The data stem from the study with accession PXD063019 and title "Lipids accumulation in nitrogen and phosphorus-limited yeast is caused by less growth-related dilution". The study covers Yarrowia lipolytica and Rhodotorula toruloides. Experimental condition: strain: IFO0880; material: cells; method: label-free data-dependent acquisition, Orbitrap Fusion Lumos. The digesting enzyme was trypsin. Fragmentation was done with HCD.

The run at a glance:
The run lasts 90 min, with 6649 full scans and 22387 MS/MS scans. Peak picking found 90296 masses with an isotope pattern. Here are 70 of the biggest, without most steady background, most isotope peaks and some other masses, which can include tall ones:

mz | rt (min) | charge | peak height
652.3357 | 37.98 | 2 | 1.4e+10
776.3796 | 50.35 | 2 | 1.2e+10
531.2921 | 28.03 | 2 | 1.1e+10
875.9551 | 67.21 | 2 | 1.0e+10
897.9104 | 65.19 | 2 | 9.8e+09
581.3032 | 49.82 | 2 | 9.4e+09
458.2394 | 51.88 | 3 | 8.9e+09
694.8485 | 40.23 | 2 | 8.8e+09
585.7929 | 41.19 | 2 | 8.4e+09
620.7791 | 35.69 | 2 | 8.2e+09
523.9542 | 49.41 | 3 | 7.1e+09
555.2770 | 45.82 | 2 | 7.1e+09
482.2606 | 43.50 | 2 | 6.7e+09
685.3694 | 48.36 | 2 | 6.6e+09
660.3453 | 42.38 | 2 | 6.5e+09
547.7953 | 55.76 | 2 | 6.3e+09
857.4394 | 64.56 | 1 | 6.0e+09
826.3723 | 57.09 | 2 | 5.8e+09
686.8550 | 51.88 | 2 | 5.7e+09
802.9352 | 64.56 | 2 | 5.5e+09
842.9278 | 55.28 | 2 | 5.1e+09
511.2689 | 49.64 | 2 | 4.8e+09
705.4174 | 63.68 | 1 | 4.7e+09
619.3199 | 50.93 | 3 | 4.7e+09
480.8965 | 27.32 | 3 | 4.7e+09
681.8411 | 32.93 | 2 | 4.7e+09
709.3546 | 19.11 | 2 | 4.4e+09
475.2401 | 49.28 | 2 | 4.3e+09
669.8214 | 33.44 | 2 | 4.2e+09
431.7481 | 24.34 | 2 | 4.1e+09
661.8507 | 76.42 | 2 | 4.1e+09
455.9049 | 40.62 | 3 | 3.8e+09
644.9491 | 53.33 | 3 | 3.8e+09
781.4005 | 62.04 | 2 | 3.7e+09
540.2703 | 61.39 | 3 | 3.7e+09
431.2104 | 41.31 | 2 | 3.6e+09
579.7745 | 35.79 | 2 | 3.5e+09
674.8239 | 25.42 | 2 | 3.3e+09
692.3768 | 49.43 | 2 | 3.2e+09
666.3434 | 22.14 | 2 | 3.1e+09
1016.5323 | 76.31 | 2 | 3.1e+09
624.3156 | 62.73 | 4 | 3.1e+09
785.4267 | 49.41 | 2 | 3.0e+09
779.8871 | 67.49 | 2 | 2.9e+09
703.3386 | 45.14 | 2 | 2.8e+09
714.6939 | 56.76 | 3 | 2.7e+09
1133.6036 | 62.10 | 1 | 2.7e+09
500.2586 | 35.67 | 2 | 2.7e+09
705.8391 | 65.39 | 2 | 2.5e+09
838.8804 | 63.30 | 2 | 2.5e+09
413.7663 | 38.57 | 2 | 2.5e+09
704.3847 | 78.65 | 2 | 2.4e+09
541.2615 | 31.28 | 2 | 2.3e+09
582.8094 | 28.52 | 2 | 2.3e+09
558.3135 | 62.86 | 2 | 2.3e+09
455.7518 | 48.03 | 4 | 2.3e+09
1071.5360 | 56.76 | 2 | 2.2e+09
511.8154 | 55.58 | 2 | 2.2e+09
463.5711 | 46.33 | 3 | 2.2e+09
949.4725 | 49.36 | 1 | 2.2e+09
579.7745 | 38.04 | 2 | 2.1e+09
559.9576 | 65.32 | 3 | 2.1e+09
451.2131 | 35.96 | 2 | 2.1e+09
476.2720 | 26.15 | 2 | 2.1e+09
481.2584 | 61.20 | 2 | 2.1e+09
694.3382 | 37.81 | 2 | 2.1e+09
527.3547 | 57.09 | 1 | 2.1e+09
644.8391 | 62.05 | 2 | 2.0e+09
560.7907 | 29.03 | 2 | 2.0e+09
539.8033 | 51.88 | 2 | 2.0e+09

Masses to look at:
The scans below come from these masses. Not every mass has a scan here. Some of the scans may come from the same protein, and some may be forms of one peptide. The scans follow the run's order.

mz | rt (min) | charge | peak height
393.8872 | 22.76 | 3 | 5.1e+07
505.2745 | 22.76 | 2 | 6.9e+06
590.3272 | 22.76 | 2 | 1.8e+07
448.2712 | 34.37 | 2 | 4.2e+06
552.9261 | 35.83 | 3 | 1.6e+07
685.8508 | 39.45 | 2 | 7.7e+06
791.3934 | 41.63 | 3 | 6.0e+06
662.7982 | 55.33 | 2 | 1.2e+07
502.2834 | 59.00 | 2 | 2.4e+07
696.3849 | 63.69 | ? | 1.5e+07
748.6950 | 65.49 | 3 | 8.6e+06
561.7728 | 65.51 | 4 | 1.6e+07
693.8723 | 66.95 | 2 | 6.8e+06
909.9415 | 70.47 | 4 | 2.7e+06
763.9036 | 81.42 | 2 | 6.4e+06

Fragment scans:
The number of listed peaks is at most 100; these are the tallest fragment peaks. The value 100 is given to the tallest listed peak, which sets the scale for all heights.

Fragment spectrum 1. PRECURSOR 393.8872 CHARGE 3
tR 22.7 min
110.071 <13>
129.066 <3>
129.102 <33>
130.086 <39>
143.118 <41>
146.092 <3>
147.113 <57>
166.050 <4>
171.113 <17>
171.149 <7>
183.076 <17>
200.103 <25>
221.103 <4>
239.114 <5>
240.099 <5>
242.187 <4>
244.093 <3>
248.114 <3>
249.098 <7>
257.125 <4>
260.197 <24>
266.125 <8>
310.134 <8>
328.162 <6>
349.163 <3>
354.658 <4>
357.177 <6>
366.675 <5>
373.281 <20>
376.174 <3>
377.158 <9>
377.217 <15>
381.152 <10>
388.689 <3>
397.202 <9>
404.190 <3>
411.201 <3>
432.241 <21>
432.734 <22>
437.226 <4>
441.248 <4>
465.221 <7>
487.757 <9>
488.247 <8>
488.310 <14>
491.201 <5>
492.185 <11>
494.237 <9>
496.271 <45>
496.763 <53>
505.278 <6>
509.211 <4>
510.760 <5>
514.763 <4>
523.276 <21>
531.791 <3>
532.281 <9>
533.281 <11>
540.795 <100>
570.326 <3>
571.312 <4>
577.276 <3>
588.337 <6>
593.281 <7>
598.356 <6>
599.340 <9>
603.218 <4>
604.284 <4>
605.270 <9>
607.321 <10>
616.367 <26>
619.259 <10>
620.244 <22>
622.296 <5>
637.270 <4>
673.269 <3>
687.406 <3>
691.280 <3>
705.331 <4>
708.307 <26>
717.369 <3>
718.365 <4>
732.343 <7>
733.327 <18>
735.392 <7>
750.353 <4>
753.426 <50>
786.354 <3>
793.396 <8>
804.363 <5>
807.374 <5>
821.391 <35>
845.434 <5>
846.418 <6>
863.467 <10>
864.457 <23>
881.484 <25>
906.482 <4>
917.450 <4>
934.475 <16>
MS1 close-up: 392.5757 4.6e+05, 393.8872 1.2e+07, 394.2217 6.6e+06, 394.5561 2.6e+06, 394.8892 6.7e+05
What it could be:
#1 VAQQHQDLLK (99%)
Marked peaks:
* 110.071 = immonium H
* 129.102 = y(1)-H2O+
* 130.086 = y(1)-NH3+
* 143.118 = a(2)+
* 147.113 = y(1)+
* 171.113 = b(2)+
* 200.103 = int(AQ)
* 242.187 = y(2)-H2O+
* 244.093 = int(QD)
* 257.125 = int(QQ)
* 260.197 = y(2)+
* 266.125 = int(QH)
* 328.162 = int(AQQ)
* 357.177 = int(QDL)
* 373.281 = y(3)+
* 377.217 = y(6)++
* 381.152 = int(HQD)
* 404.190 = b(7)++
* 432.241 = y(7)-H2O++
* 432.734 = y(7)-NH3++
* 441.248 = y(7)++
* 465.221 = int(AQQH)
* 488.310 = y(4)+
* 494.237 = int(HQDL)
* 496.271 = y(8)-H2O++
* 496.763 = y(8)-NH3++
* 505.278 = y(8)++
* 509.211 = int(QHQD)
* 531.791 = y(9)-H2O++
* 532.281 = y(9)-NH3++
* 540.795 = y(9)++
* 598.356 = y(5)-H2O+
* 599.340 = y(5)-NH3+
* 616.367 = y(5)+
* 753.426 = y(6)+
* 807.374 = b(7)+
* 863.467 = y(7)-H2O+
* 864.457 = y(7)-NH3+
* 881.484 = y(7)+

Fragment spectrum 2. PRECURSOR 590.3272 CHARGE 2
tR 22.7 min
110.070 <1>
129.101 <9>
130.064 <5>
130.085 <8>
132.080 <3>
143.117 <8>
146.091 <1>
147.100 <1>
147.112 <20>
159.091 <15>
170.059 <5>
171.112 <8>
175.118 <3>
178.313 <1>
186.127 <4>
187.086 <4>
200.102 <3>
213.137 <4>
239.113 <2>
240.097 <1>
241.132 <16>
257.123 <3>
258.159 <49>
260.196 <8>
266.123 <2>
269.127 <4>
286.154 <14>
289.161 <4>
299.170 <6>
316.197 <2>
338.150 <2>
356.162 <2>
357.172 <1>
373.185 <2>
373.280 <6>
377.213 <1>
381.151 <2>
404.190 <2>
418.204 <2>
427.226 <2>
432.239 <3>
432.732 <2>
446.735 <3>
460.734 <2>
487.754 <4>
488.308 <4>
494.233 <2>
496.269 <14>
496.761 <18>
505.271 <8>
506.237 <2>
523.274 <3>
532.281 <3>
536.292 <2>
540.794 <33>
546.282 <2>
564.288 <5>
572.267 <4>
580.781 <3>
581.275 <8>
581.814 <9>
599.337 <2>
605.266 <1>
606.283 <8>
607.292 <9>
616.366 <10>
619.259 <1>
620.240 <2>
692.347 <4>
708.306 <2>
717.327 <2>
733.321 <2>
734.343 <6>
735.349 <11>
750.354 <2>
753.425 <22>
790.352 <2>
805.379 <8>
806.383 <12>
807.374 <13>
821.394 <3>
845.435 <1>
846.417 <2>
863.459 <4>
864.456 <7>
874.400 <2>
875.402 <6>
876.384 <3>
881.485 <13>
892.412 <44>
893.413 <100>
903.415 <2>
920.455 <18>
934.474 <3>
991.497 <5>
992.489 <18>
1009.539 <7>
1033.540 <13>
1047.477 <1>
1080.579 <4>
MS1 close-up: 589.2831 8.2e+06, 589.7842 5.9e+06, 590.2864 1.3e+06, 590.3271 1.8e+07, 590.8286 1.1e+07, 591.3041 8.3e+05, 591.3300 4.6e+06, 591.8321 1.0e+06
The same neutral mass as scan 1, at another charge and at about the same time. Recurring here: scan 1's y(3)+, y(4)+, y(5)+, y(6)+, y(6)++, y(7)+, y(8)++ and y(9)++.
What it could be:
#1 VAQQHQDLLK (99%)
Marked peaks:
* 110.070 = immonium H
* 129.101 = y(1)-H2O+
* 130.085 = y(1)-NH3+
* 143.117 = a(2)+
* 147.112 = y(1)+
* 171.112 = b(2)+
* 260.196 = y(2)+
* 299.170 = b(3)+
* 373.280 = y(3)+
* 377.213 = y(6)++
* 381.151 = int(HQD)
* 404.190 = b(7)++
* 427.226 = b(4)+
* 432.239 = y(7)-H2O++
* 432.732 = y(7)-NH3++
* 460.734 = b(8)++
* 488.308 = y(4)+
* 494.233 = int(HQDL)
* 496.269 = y(8)-H2O++
* 496.761 = y(8)-NH3++
* 505.271 = y(8)++
* 532.281 = y(9)-NH3++
* 536.292 = a(5)+
* 540.794 = y(9)++
* 546.282 = b(5)-H2O+
* 564.288 = b(5)+
* 581.814 = p-NH3++
* 599.337 = y(5)-NH3+
* 616.366 = y(5)+
* 692.347 = b(6)+
* 753.425 = y(6)+
* 790.352 = b(7)-NH3+
* 807.374 = b(7)+
* 864.456 = y(7)-NH3+
* 881.485 = y(7)+
* 920.455 = b(8)+
* 1009.539 = y(8)+
* 1033.540 = b(9)+
* 1080.579 = y(9)+
Likely co-fragmented peptide: WVSAQTSENR, 2+, precursor 589.28. Ions: y(1)+ 175.118, b(2)+ 286.154, y(2)+ 289.161, b(3)+ 373.185, y(3)+ 418.204, y(5)+ 606.283, y(6)+ 734.343, y(7)+ 805.379, y(8)+ 892.412

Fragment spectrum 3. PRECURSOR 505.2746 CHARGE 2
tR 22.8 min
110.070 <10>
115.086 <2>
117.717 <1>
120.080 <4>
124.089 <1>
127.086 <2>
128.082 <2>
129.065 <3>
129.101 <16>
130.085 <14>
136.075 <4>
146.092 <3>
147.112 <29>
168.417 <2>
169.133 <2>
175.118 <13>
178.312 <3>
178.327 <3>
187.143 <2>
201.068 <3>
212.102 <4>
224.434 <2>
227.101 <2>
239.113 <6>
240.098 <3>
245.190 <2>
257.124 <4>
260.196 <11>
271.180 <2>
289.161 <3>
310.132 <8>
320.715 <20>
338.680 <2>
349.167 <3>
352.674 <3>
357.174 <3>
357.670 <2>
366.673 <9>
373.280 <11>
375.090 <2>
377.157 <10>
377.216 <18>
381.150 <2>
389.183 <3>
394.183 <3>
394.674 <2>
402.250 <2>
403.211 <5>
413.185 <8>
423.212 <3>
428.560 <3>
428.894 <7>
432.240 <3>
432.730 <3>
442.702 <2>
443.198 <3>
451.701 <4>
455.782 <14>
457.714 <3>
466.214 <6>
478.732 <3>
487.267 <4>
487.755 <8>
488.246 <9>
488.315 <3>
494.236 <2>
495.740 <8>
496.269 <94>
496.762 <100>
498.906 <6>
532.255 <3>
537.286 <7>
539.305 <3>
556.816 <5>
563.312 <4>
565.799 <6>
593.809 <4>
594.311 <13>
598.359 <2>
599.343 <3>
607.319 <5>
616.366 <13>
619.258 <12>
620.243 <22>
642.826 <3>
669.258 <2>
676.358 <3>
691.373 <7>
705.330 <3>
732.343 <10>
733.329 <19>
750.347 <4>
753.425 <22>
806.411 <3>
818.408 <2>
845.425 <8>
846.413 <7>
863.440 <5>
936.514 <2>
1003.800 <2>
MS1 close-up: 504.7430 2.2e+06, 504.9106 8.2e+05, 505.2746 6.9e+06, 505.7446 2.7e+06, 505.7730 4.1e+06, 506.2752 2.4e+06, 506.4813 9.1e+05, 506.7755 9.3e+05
Against scan 1, the neutral mass is about 170.11 Da lighter. The two peak together, so the shorter may have broken off the longer in the ion source. Recurring here: that scan's y(1)+, y(2)+, y(3)+, y(5)+, y(6)+ and y(6)++.
What it could be:
#1 QQHQDLLK (99%)
Marked peaks:
* 110.070 = immonium H
* 129.101 = y(1)-H2O+
* 130.085 = y(1)-NH3+
* 147.112 = y(1)+
* 239.113 = b(2)-H2O+
* 240.098 = b(2)-NH3+
* 257.124 = b(2)+
* 260.196 = y(2)+
* 310.132 = b(5)-H2O++
* 357.174 = int(QDL)
* 366.673 = b(6)-H2O++
* 373.280 = y(3)+
* 377.157 = b(3)-NH3+
* 377.216 = y(6)++
* 381.150 = int(HQD)
* 394.183 = b(3)+
* 423.212 = b(7)-H2O++
* 432.240 = y(7)-H2O++
* 432.730 = y(7)-NH3++
* 494.236 = int(HQDL)
* 496.269 = p-H2O++
* 496.762 = p-NH3++
* 598.359 = y(5)-H2O+
* 599.343 = y(5)-NH3+
* 616.366 = y(5)+
* 619.258 = b(5)-H2O+
* 620.243 = b(5)-NH3+
* 732.343 = b(6)-H2O+
* 733.329 = b(6)-NH3+
* 750.347 = b(6)+
* 753.425 = y(6)+
* 845.425 = b(7)-H2O+
* 846.413 = b(7)-NH3+
* 863.440 = b(7)+

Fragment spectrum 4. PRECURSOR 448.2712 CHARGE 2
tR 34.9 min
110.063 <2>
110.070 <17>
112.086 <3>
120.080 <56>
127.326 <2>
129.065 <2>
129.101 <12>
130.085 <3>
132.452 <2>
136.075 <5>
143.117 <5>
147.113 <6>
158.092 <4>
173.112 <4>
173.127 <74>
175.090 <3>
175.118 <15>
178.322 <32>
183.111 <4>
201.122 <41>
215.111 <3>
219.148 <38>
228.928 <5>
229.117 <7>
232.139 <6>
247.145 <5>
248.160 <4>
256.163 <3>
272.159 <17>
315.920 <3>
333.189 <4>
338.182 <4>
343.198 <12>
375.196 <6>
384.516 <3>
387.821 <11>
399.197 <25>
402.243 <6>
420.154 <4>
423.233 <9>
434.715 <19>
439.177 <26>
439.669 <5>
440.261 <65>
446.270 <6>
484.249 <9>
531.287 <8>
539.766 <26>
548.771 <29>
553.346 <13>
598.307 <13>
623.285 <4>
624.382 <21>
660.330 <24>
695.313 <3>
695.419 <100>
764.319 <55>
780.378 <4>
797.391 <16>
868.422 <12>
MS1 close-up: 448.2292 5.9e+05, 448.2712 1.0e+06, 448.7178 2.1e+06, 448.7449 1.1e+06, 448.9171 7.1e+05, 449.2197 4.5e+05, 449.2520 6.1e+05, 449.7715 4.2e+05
What it could be:
#1 TVAALPPAR (99%)
Marked peaks:
* 112.086 = immonium R-NH3
* 158.092 = y(1)-NH3+
* 173.127 = a(2)+
* 175.118 = y(1)+
* 183.111 = b(2)-H2O+
* 201.122 = b(2)+
* 256.163 = int(AAL)
* 272.159 = b(3)+
* 343.198 = b(4)+
* 423.233 = y(4)-NH3+
* 440.261 = y(4)+
* 553.346 = y(5)+
* 624.382 = y(6)+
* 695.419 = y(7)+

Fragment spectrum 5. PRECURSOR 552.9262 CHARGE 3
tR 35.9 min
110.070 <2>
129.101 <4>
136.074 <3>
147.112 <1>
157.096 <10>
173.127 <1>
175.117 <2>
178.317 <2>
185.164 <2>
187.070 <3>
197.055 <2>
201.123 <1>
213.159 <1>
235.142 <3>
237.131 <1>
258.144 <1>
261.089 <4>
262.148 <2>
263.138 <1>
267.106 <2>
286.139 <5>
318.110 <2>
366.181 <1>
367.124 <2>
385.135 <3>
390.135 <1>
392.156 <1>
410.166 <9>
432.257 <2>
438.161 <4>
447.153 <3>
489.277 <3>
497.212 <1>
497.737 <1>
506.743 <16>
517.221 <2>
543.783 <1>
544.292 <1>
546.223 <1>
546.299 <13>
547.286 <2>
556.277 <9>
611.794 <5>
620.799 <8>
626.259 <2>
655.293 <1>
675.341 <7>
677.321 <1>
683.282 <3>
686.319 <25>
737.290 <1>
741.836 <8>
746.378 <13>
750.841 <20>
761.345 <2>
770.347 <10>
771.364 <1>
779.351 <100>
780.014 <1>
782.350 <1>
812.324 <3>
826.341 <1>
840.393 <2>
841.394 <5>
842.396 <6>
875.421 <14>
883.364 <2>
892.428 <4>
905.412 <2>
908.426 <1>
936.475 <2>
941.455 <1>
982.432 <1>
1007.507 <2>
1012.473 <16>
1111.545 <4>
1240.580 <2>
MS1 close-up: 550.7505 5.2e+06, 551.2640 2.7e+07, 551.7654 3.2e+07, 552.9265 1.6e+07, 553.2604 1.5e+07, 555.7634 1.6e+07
What it could be:
#1 VGEMEVHEAEGGGLSR (99%)
Marked peaks:
* 110.070 = immonium H
* 129.101 = a(2)+
* 157.096 = b(2)+
* 173.127 = int(LS-CO)
* 175.117 = y(1)+
* 187.070 = int(GE)
* 201.123 = int(LS)
* 258.144 = a(3)+
* 261.089 = int(EM)
* 262.148 = y(2)+
* 267.106 = int(HE)
* 286.139 = b(3)+
* 318.110 = int(GEM)
* 390.135 = int(EME)
* 432.257 = y(4)+
* 447.153 = int(GEME)
* 489.277 = y(5)+
* 497.737 = y(10)-H2O++
* 506.743 = y(10)++
* 546.223 = b(5)+
* 546.299 = y(6)+
* 556.277 = y(11)++
* 611.794 = y(12)-H2O++
* 620.799 = y(12)++
* 675.341 = y(7)+
* 686.319 = y(13)++
* 741.836 = b(15)++
* 746.378 = y(8)+
* 750.841 = y(14)++
* 770.347 = y(15)-H2O++
* 779.351 = y(15)++
* 782.350 = b(7)+
* 875.421 = y(9)+
* 982.432 = b(9)+
* 1012.473 = y(10)+
* 1111.545 = y(11)+
* 1240.580 = y(12)+

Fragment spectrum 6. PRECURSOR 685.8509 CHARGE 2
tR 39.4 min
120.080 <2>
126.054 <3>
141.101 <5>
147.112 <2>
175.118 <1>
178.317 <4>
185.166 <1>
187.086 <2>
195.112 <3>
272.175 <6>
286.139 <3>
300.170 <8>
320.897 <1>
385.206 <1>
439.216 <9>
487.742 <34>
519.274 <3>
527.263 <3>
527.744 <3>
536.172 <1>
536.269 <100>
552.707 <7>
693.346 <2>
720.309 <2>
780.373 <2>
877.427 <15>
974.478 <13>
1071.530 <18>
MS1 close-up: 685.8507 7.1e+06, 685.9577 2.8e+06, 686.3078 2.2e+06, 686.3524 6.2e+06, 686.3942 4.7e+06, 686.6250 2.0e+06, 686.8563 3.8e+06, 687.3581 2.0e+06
What it could be:
#1 LWPPPSSSPSTSK (99%)
Marked peaks:
* 147.112 = y(1)+
* 195.112 = int(PP)
* 272.175 = a(2)+
* 286.139 = int(PST)
* 300.170 = b(2)+
* 439.216 = y(9)++
* 487.742 = y(10)++
* 519.274 = y(5)+
* 527.263 = y(11)-H2O++
* 536.269 = y(11)++
* 693.346 = y(7)+
* 780.373 = y(8)+
* 877.427 = y(9)+
* 974.478 = y(10)+
* 1071.530 = y(11)+

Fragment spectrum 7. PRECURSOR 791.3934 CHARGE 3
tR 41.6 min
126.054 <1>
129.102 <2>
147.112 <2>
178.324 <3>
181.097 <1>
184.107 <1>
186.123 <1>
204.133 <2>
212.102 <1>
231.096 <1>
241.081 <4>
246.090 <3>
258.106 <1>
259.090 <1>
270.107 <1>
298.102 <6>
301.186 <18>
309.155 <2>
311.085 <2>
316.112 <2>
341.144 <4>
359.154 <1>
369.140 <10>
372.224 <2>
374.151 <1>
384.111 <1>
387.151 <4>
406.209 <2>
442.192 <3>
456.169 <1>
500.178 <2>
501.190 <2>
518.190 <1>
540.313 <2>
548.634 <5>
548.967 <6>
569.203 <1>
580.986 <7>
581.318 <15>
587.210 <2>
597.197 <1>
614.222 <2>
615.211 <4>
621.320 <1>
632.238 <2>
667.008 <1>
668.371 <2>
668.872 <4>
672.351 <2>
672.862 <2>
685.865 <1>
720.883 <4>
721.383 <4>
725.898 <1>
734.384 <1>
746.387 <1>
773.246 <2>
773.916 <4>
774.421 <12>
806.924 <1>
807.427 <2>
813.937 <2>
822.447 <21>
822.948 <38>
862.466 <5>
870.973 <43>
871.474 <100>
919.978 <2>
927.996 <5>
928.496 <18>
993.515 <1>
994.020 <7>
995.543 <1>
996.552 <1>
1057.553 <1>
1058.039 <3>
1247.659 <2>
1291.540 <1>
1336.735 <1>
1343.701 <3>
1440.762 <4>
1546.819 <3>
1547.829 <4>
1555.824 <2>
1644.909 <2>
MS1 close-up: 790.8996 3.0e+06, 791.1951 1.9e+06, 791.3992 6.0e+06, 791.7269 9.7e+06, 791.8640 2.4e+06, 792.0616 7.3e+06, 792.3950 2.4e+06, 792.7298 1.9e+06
What it could be:
#1 EEGAMNPPPNPSRPGLSTPAAPGK (99%)
Marked peaks:
* 129.102 = y(1)-H2O+
* 147.112 = y(1)+
* 186.123 = y(2)-H2O+
* 204.133 = y(2)+
* 231.096 = a(2)+
* 241.081 = b(2)-H2O+
* 258.106 = int(EGA)
* 259.090 = b(2)+
* 298.102 = b(3)-H2O+
* 301.186 = y(3)+
* 309.155 = int(NPP)
* 316.112 = b(3)+
* 359.154 = a(4)+
* 369.140 = b(4)-H2O+
* 372.224 = y(4)+
* 374.151 = int(GAMN)
* 387.151 = b(4)+
* 406.209 = int(NPPP)
* 500.178 = b(5)-H2O+
* 518.190 = b(5)+
* 540.313 = y(6)+
* 614.222 = b(6)-H2O+
* 615.211 = b(6)-NH3+
* 632.238 = b(6)+
* 668.371 = y(14)++
* 773.916 = y(16)++
* 813.937 = y(17)-NH3++
* 822.447 = y(17)++
* 822.948 = y(17)++ 13C
* 862.466 = y(18)-NH3++
* 870.973 = y(18)++
* 927.996 = y(19)++
* 993.515 = y(20)++
* 995.543 = y(11)+
* 996.552 = y(11)+ 13C
* 1057.553 = y(22)++
* 1546.819 = y(16)+
* 1547.829 = y(16)+ 13C

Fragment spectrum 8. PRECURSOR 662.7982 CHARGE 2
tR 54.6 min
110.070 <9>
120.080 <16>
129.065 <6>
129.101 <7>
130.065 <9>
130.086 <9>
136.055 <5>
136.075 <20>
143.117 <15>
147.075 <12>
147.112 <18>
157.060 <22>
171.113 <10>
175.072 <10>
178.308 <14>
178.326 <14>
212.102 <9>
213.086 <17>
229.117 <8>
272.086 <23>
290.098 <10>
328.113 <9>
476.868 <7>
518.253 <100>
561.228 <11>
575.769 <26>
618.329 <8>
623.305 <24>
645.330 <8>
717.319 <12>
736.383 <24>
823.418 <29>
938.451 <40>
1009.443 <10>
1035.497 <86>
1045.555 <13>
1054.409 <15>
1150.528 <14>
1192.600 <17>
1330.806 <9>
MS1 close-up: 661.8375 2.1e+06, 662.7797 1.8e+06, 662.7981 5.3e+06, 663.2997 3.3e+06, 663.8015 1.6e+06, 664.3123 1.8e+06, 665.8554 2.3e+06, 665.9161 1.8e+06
What it could be:
#1 SSDPDSIDDFVK (99%)
Marked peaks:
* 120.080 = immonium F
* 129.101 = y(1)-H2O+
* 130.086 = y(1)-NH3+
* 147.075 = a(2)+
* 147.112 = y(1)+
* 157.060 = b(2)-H2O+
* 175.072 = b(2)+
* 213.086 = int(DP)
* 229.117 = int(ID)
* 272.086 = b(3)-H2O+
* 290.098 = b(3)+
* 328.113 = int(DPD)
* 518.253 = y(9)++
* 575.769 = y(10)++
* 623.305 = y(5)+
* 736.383 = y(6)+
* 823.418 = y(7)+
* 938.451 = y(8)+
* 1035.497 = y(9)+
* 1150.528 = y(10)+

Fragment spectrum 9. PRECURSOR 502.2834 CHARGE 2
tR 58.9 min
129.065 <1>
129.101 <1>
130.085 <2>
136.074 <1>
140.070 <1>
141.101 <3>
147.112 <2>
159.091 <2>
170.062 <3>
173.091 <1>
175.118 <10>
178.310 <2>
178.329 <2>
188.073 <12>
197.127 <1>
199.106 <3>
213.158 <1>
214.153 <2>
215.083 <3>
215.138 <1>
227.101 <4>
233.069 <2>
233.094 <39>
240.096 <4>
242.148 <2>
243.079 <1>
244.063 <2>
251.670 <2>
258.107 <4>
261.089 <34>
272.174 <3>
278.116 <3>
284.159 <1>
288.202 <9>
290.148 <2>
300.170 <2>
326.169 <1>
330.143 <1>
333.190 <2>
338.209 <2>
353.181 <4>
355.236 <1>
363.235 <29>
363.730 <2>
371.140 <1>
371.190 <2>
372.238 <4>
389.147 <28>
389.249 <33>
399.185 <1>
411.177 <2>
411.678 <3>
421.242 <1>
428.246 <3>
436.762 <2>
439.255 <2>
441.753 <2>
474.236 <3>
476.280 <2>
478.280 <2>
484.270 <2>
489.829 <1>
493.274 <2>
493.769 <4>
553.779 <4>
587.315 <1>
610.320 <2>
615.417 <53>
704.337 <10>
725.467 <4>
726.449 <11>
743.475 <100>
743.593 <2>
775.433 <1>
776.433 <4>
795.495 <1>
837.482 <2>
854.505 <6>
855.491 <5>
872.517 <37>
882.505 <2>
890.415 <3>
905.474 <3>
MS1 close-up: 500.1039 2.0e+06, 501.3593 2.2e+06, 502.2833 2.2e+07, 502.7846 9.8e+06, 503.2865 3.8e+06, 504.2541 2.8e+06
What it could be:
#1 MEQLLTLR (99%)
Marked peaks:
* 175.118 = y(1)+
* 197.127 = int(LT-H2O)
* 214.153 = int(QL-CO)
* 215.138 = int(LT)
* 233.094 = a(2)+
* 240.096 = int(EQ-H2O)
* 242.148 = int(QL)
* 243.079 = b(2)-H2O+
* 251.670 = y(4)++
* 258.107 = int(EQ)
* 261.089 = b(2)+
* 288.202 = y(2)+
* 353.181 = int(EQL-H2O)
* 363.235 = y(6)-H2O++
* 363.730 = y(6)-NH3++
* 371.140 = b(3)-H2O+
* 371.190 = int(EQL)
* 372.238 = y(6)++
* 389.147 = b(3)+
* 389.249 = y(3)+
* 428.246 = y(7)-NH3++
* 436.762 = y(7)++
* 493.274 = p-H2O++
* 493.769 = p-NH3++
* 615.417 = y(5)+
* 725.467 = y(6)-H2O+
* 726.449 = y(6)-NH3+
* 743.475 = y(6)+
* 854.505 = y(7)-H2O+
* 855.491 = y(7)-NH3+
* 872.517 = y(7)+

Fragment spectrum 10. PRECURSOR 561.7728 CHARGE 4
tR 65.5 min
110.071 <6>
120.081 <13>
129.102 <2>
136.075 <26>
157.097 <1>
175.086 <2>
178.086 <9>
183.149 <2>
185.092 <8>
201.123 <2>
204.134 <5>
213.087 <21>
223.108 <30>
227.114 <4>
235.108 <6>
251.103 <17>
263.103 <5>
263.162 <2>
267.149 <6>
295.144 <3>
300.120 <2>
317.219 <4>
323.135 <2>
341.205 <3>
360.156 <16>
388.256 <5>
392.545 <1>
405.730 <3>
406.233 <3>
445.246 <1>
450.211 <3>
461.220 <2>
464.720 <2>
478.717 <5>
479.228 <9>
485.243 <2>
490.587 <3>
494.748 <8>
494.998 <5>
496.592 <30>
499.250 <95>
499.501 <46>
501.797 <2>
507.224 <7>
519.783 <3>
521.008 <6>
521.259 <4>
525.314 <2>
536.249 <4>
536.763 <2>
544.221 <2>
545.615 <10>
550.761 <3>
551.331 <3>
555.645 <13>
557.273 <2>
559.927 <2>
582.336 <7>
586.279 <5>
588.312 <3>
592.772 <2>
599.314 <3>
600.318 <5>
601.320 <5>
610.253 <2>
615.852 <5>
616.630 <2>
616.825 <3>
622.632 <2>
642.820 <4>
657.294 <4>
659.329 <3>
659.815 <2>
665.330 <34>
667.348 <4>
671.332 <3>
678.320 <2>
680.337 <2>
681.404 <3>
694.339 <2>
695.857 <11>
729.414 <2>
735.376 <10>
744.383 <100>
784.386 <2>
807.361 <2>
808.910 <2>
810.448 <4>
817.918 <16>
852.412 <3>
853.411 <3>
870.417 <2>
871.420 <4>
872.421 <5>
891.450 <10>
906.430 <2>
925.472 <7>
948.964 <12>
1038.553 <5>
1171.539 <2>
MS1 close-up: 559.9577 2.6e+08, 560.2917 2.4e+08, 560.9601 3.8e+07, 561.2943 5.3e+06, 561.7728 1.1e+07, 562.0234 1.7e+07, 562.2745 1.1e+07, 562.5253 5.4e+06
What it could be:
#1 YSPDFFPGTGHIDEVGHALGK (99%)
Marked peaks:
* 110.071 = immonium H
* 120.081 = immonium F
* 129.102 = y(1)-H2O+
* 136.075 = immonium Y
* 157.097 = int(VG)
* 185.092 = int(SP)
* 204.134 = y(2)+
* 213.087 = int(PD)
* 223.108 = a(2)+
* 235.108 = int(DF-CO)
* 251.103 = b(2)+
* 263.103 = int(DF)
* 263.162 = y(5)++
* 267.149 = int(FF-CO)
* 295.144 = int(FF)
* 300.120 = int(SPD)
* 317.219 = y(3)+
* 341.205 = y(7)++
* 360.156 = int(PDF)
* 388.256 = y(4)+
* 392.545 = y(11)+++
* 405.730 = y(8)++
* 450.211 = int(PGTGH)
* 496.592 = y(15)+++
* 499.250 = y(19)++++
* 499.501 = y(19)++++ 13C
* 507.224 = int(PDFF)
* 519.783 = y(10)++
* 521.008 = y(20)++++
* 521.259 = y(20)++++ 13C
* 525.314 = y(5)+
* 545.615 = y(16)+++
* 557.273 = p-H2O++++
* 582.336 = y(6)+
* 588.312 = y(11)++
* 610.253 = b(5)+
* 616.825 = y(12)++
* 665.330 = y(19)+++
* 667.348 = y(13)++
* 681.404 = y(7)+
* 694.339 = y(20)+++
* 695.857 = y(14)++
* 735.376 = y(15)-H2O++
* 744.383 = y(15)++
* 808.910 = y(16)-H2O++
* 810.448 = y(8)+
* 817.918 = y(16)++
* 891.450 = y(17)++
* 925.472 = y(9)+
* 948.964 = y(18)++
* 1038.553 = y(10)+

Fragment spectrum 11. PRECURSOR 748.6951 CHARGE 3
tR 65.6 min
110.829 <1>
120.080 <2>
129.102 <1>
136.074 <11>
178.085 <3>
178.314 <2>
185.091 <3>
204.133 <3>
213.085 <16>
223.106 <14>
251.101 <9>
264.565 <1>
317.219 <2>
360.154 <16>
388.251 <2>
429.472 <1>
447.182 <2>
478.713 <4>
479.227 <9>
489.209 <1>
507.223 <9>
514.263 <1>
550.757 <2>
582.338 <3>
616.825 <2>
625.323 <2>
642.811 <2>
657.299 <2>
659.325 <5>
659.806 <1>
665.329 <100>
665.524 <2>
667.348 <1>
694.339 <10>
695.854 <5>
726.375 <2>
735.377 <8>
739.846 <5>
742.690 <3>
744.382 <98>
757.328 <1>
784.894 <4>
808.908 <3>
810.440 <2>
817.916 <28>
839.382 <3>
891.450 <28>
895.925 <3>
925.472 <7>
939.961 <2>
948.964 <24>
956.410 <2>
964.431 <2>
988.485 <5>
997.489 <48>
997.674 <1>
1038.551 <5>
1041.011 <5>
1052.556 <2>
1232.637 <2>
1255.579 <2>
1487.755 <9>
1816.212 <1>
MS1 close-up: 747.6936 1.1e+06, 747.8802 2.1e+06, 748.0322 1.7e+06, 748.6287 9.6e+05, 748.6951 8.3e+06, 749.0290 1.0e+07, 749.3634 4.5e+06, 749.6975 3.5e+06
The same neutral mass as scan 10, at another charge and at about the same time. Recurring here: that scan's y(13)++, y(14)++, y(15)++, y(16)++, y(17)++, y(18)++, y(19)+++ and y(20)+++.
What it could be:
#1 YSPDFFPGTGHIDEVGHALGK (99%)
Marked peaks:
* 120.080 = immonium F
* 129.102 = y(1)-H2O+
* 136.074 = immonium Y
* 185.091 = int(SP)
* 204.133 = y(2)+
* 213.085 = int(PD)
* 223.106 = a(2)+
* 251.101 = b(2)+
* 317.219 = y(3)+
* 360.154 = int(PDF)
* 388.251 = y(4)+
* 507.223 = int(PDFF)
* 582.338 = y(6)+
* 616.825 = y(12)++
* 665.329 = y(19)+++
* 667.348 = y(13)++
* 694.339 = y(20)+++
* 695.854 = y(14)++
* 735.377 = y(15)-H2O++
* 742.690 = p-H2O+++
* 744.382 = y(15)++
* 757.328 = b(6)+
* 808.908 = y(16)-H2O++
* 810.440 = y(8)+
* 817.916 = y(16)++
* 891.450 = y(17)++
* 925.472 = y(9)+
* 939.961 = y(18)-H2O++
* 948.964 = y(18)++
* 964.431 = b(18)++
* 988.485 = y(19)-H2O++
* 997.489 = y(19)++
* 1038.551 = y(10)+
* 1041.011 = y(20)++
* 1232.637 = y(12)+
* 1487.755 = y(15)+

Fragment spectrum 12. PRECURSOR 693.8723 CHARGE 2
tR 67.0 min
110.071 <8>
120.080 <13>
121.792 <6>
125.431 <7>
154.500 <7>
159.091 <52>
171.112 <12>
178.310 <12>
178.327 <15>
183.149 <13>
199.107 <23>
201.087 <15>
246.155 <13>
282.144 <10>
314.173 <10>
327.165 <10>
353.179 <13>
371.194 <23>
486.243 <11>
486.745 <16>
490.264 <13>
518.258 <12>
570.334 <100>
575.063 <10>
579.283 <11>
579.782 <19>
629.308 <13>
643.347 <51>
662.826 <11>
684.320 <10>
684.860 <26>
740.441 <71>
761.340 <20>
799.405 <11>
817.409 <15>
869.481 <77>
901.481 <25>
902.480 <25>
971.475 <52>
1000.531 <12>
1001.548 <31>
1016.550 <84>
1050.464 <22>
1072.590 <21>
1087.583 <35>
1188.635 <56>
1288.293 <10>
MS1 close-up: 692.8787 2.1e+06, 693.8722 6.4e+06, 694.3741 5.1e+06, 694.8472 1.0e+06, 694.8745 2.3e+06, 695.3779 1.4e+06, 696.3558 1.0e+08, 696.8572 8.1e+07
What it could be:
#1 TPTAFEGLPQLGR (99%)
Marked peaks:
* 120.080 = immonium F
* 171.112 = a(2)+
* 199.107 = b(2)+
* 282.144 = b(3)-H2O+
* 353.179 = b(4)-H2O+
* 371.194 = b(4)+
* 490.264 = a(5)+
* 518.258 = b(5)+
* 570.334 = y(5)+
* 643.347 = y(12)++
* 684.860 = p-H2O++
* 740.441 = y(7)+
* 817.409 = b(8)+
* 869.481 = y(8)+
* 1016.550 = y(9)+
* 1087.583 = y(10)+
* 1188.635 = y(11)+

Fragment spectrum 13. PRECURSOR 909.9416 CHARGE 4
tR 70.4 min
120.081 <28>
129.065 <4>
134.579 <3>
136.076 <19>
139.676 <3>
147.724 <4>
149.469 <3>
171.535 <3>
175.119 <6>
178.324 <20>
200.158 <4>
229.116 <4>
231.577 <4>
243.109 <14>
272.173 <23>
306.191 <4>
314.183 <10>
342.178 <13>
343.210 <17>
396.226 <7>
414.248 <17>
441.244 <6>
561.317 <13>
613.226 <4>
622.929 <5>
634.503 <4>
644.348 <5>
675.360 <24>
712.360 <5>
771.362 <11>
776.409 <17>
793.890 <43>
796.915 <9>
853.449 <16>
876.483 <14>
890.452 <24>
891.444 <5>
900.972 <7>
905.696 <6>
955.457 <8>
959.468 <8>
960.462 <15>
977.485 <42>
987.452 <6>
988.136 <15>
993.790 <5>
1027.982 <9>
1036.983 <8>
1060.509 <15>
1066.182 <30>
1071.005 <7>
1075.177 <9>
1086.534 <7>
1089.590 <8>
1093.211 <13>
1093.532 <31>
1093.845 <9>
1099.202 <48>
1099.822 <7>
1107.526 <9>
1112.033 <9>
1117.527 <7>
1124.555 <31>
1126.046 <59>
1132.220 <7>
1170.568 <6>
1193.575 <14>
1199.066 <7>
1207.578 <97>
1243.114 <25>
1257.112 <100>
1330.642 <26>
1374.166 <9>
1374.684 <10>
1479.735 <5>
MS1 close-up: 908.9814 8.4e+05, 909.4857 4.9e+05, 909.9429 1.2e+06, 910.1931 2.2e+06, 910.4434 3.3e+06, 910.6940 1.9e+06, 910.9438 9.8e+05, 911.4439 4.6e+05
What it could be:
#1 GANVVSNWAERPTEEREEPVYVFSNTNFAAPR (99%)
Marked peaks:
* 120.081 = immonium F
* 129.065 = b(2)+
* 136.076 = immonium Y
* 175.119 = y(1)+
* 243.109 = b(3)+
* 272.173 = y(2)+
* 314.183 = a(4)+
* 342.178 = b(4)+
* 343.210 = y(3)+
* 414.248 = y(4)+
* 441.244 = b(5)+
* 561.317 = y(5)+
* 675.360 = y(6)+
* 776.409 = y(7)+
* 890.452 = y(8)+
* 905.696 = p-NH3++++
* 959.468 = y(9)-H2O+
* 960.462 = y(9)-NH3+
* 977.485 = y(9)+
* 988.136 = b(26)+++
* 1027.982 = b(18)++
* 1066.182 = y(27)+++
* 1075.177 = b(28)+++
* 1099.202 = y(28)+++
* 1107.526 = y(10)-NH3+
* 1117.527 = b(20)-NH3++
* 1124.555 = y(10)+
* 1126.046 = b(20)++
* 1132.220 = y(29)+++
* 1199.066 = b(21)-NH3++
* 1207.578 = b(21)++
* 1257.112 = b(22)++
* 1330.642 = b(23)++
* 1374.166 = b(24)++

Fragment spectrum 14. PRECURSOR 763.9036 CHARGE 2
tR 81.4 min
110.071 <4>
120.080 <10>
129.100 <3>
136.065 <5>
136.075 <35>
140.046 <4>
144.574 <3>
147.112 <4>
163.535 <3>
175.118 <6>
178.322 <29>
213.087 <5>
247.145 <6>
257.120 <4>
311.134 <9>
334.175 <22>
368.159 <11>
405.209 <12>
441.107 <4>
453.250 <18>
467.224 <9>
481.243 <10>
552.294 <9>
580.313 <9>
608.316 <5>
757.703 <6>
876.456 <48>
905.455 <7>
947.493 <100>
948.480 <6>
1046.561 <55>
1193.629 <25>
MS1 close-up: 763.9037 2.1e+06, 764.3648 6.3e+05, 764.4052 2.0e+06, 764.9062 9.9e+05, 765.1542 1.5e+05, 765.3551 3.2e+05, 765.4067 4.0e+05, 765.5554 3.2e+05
What it could be:
#1 LGYFVANPLFTER (99%)
Marked peaks:
* 120.080 = immonium F
* 136.075 = immonium Y
* 175.118 = y(1)+
* 247.145 = int(FV)
* 334.175 = b(3)+
* 368.159 = int(GYF)
* 405.209 = y(3)+
* 453.250 = a(4)+
* 467.224 = int(GYFV)
* 481.243 = b(4)+
* 580.313 = b(5)+
* 876.456 = y(7)+
* 947.493 = y(8)+
* 1046.561 = y(9)+
* 1193.629 = y(10)+

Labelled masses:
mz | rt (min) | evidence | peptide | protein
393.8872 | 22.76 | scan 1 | VAQQHQDLLK | isoleucine--tRNA ligase (A0A0K3CHQ3)
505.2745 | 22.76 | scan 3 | QQHQDLLK | isoleucine--tRNA ligase (A0A0K3CHQ3)
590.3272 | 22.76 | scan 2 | VAQQHQDLLK | isoleucine--tRNA ligase (A0A0K3CHQ3)
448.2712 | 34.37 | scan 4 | TVAALPPAR | Pyridoxal phosphate-dependent transferase (A0A0K3CCW5)
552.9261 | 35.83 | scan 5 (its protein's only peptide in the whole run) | VGEMEVHEAEGGGLSR | RHTO0S28e00628g1_1 (A0A061BJH9) (rests on one peptide)
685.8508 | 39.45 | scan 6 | LWPPPSSSPSTSK | BY PROTMAP: gi|472585609|gb|EMS23160.1| regulatory protein Ral2 [Rhodosporidium toruloides NP11] gi|647400705|emb|CDR46396.1| RHTO0S12e04038g1_1 [Rhodosporidium toruloides] (A0A0K3CNW6)
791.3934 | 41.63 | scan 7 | EEGAMNPPPNPSRPGLSTPAAPGK | histone deacetylase (A0A0K3CMS6)
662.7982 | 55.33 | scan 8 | SSDPDSIDDFVK | Dihydroorotate dehydrogenase (quinone), mitochondrial (A0A0K3C4I5)
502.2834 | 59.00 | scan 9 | MEQLLTLR | isoleucine--tRNA ligase (A0A0K3CHQ3)
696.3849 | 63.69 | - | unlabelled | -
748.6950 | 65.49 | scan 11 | YSPDFFPGTGHIDEVGHALGK | histone deacetylase (A0A0K3CMS6)
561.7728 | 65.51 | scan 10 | YSPDFFPGTGHIDEVGHALGK | histone deacetylase (A0A0K3CMS6)
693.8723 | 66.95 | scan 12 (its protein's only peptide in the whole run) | TPTAFEGLPQLGR | Proteophosphoglycan ppg4 (A0A0K3CAE1) (rests on one peptide)
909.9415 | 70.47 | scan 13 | GANVVSNWAERPTEEREEPVYVFSNTNFAAPR | BY PROTMAP: gi|472585609|gb|EMS23160.1| regulatory protein Ral2 [Rhodosporidium toruloides NP11] gi|647400705|emb|CDR46396.1| RHTO0S12e04038g1_1 [Rhodosporidium toruloides] (A0A0K3CNW6)
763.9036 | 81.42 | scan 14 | LGYFVANPLFTER | Pyridoxal phosphate-dependent transferase (A0A0K3CCW5)

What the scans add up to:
- Scans 1, 2, 3 and 9: 3 peptides of isoleucine--tRNA ligase (FGENESH: predicted gene_7.413, A0A0K3CHQ3). These scans cover residues 927-934 and 967-976 of its 1081 residues.
- Scans 4 and 14: 2 peptides of Pyridoxal phosphate-dependent transferase (FGENESH: predicted gene_6.377, A0A0K3CCW5). These scans cover residues 2-10 and 309-321 of its 528 residues.
- Scans 6 and 13: 2 peptides of BY PROTMAP: gi|472585609|gb|EMS23160.1| regulatory protein Ral2 [Rhodosporidium toruloides NP11] gi|647400705|emb|CDR46396.1| RHTO0S12e04038g1_1 [Rhodosporidium toruloides] (FGENESH: predicted gene_14.99, A0A0K3CNW6). These scans cover residues 64-76 and 247-278 of its 1018 residues.
- Scans 7, 10 and 11: 2 peptides of histone deacetylase (FGENESH: predicted gene_12.13, A0A0K3CMS6). These scans cover residues 273-293 and 583-606 of its 621 residues.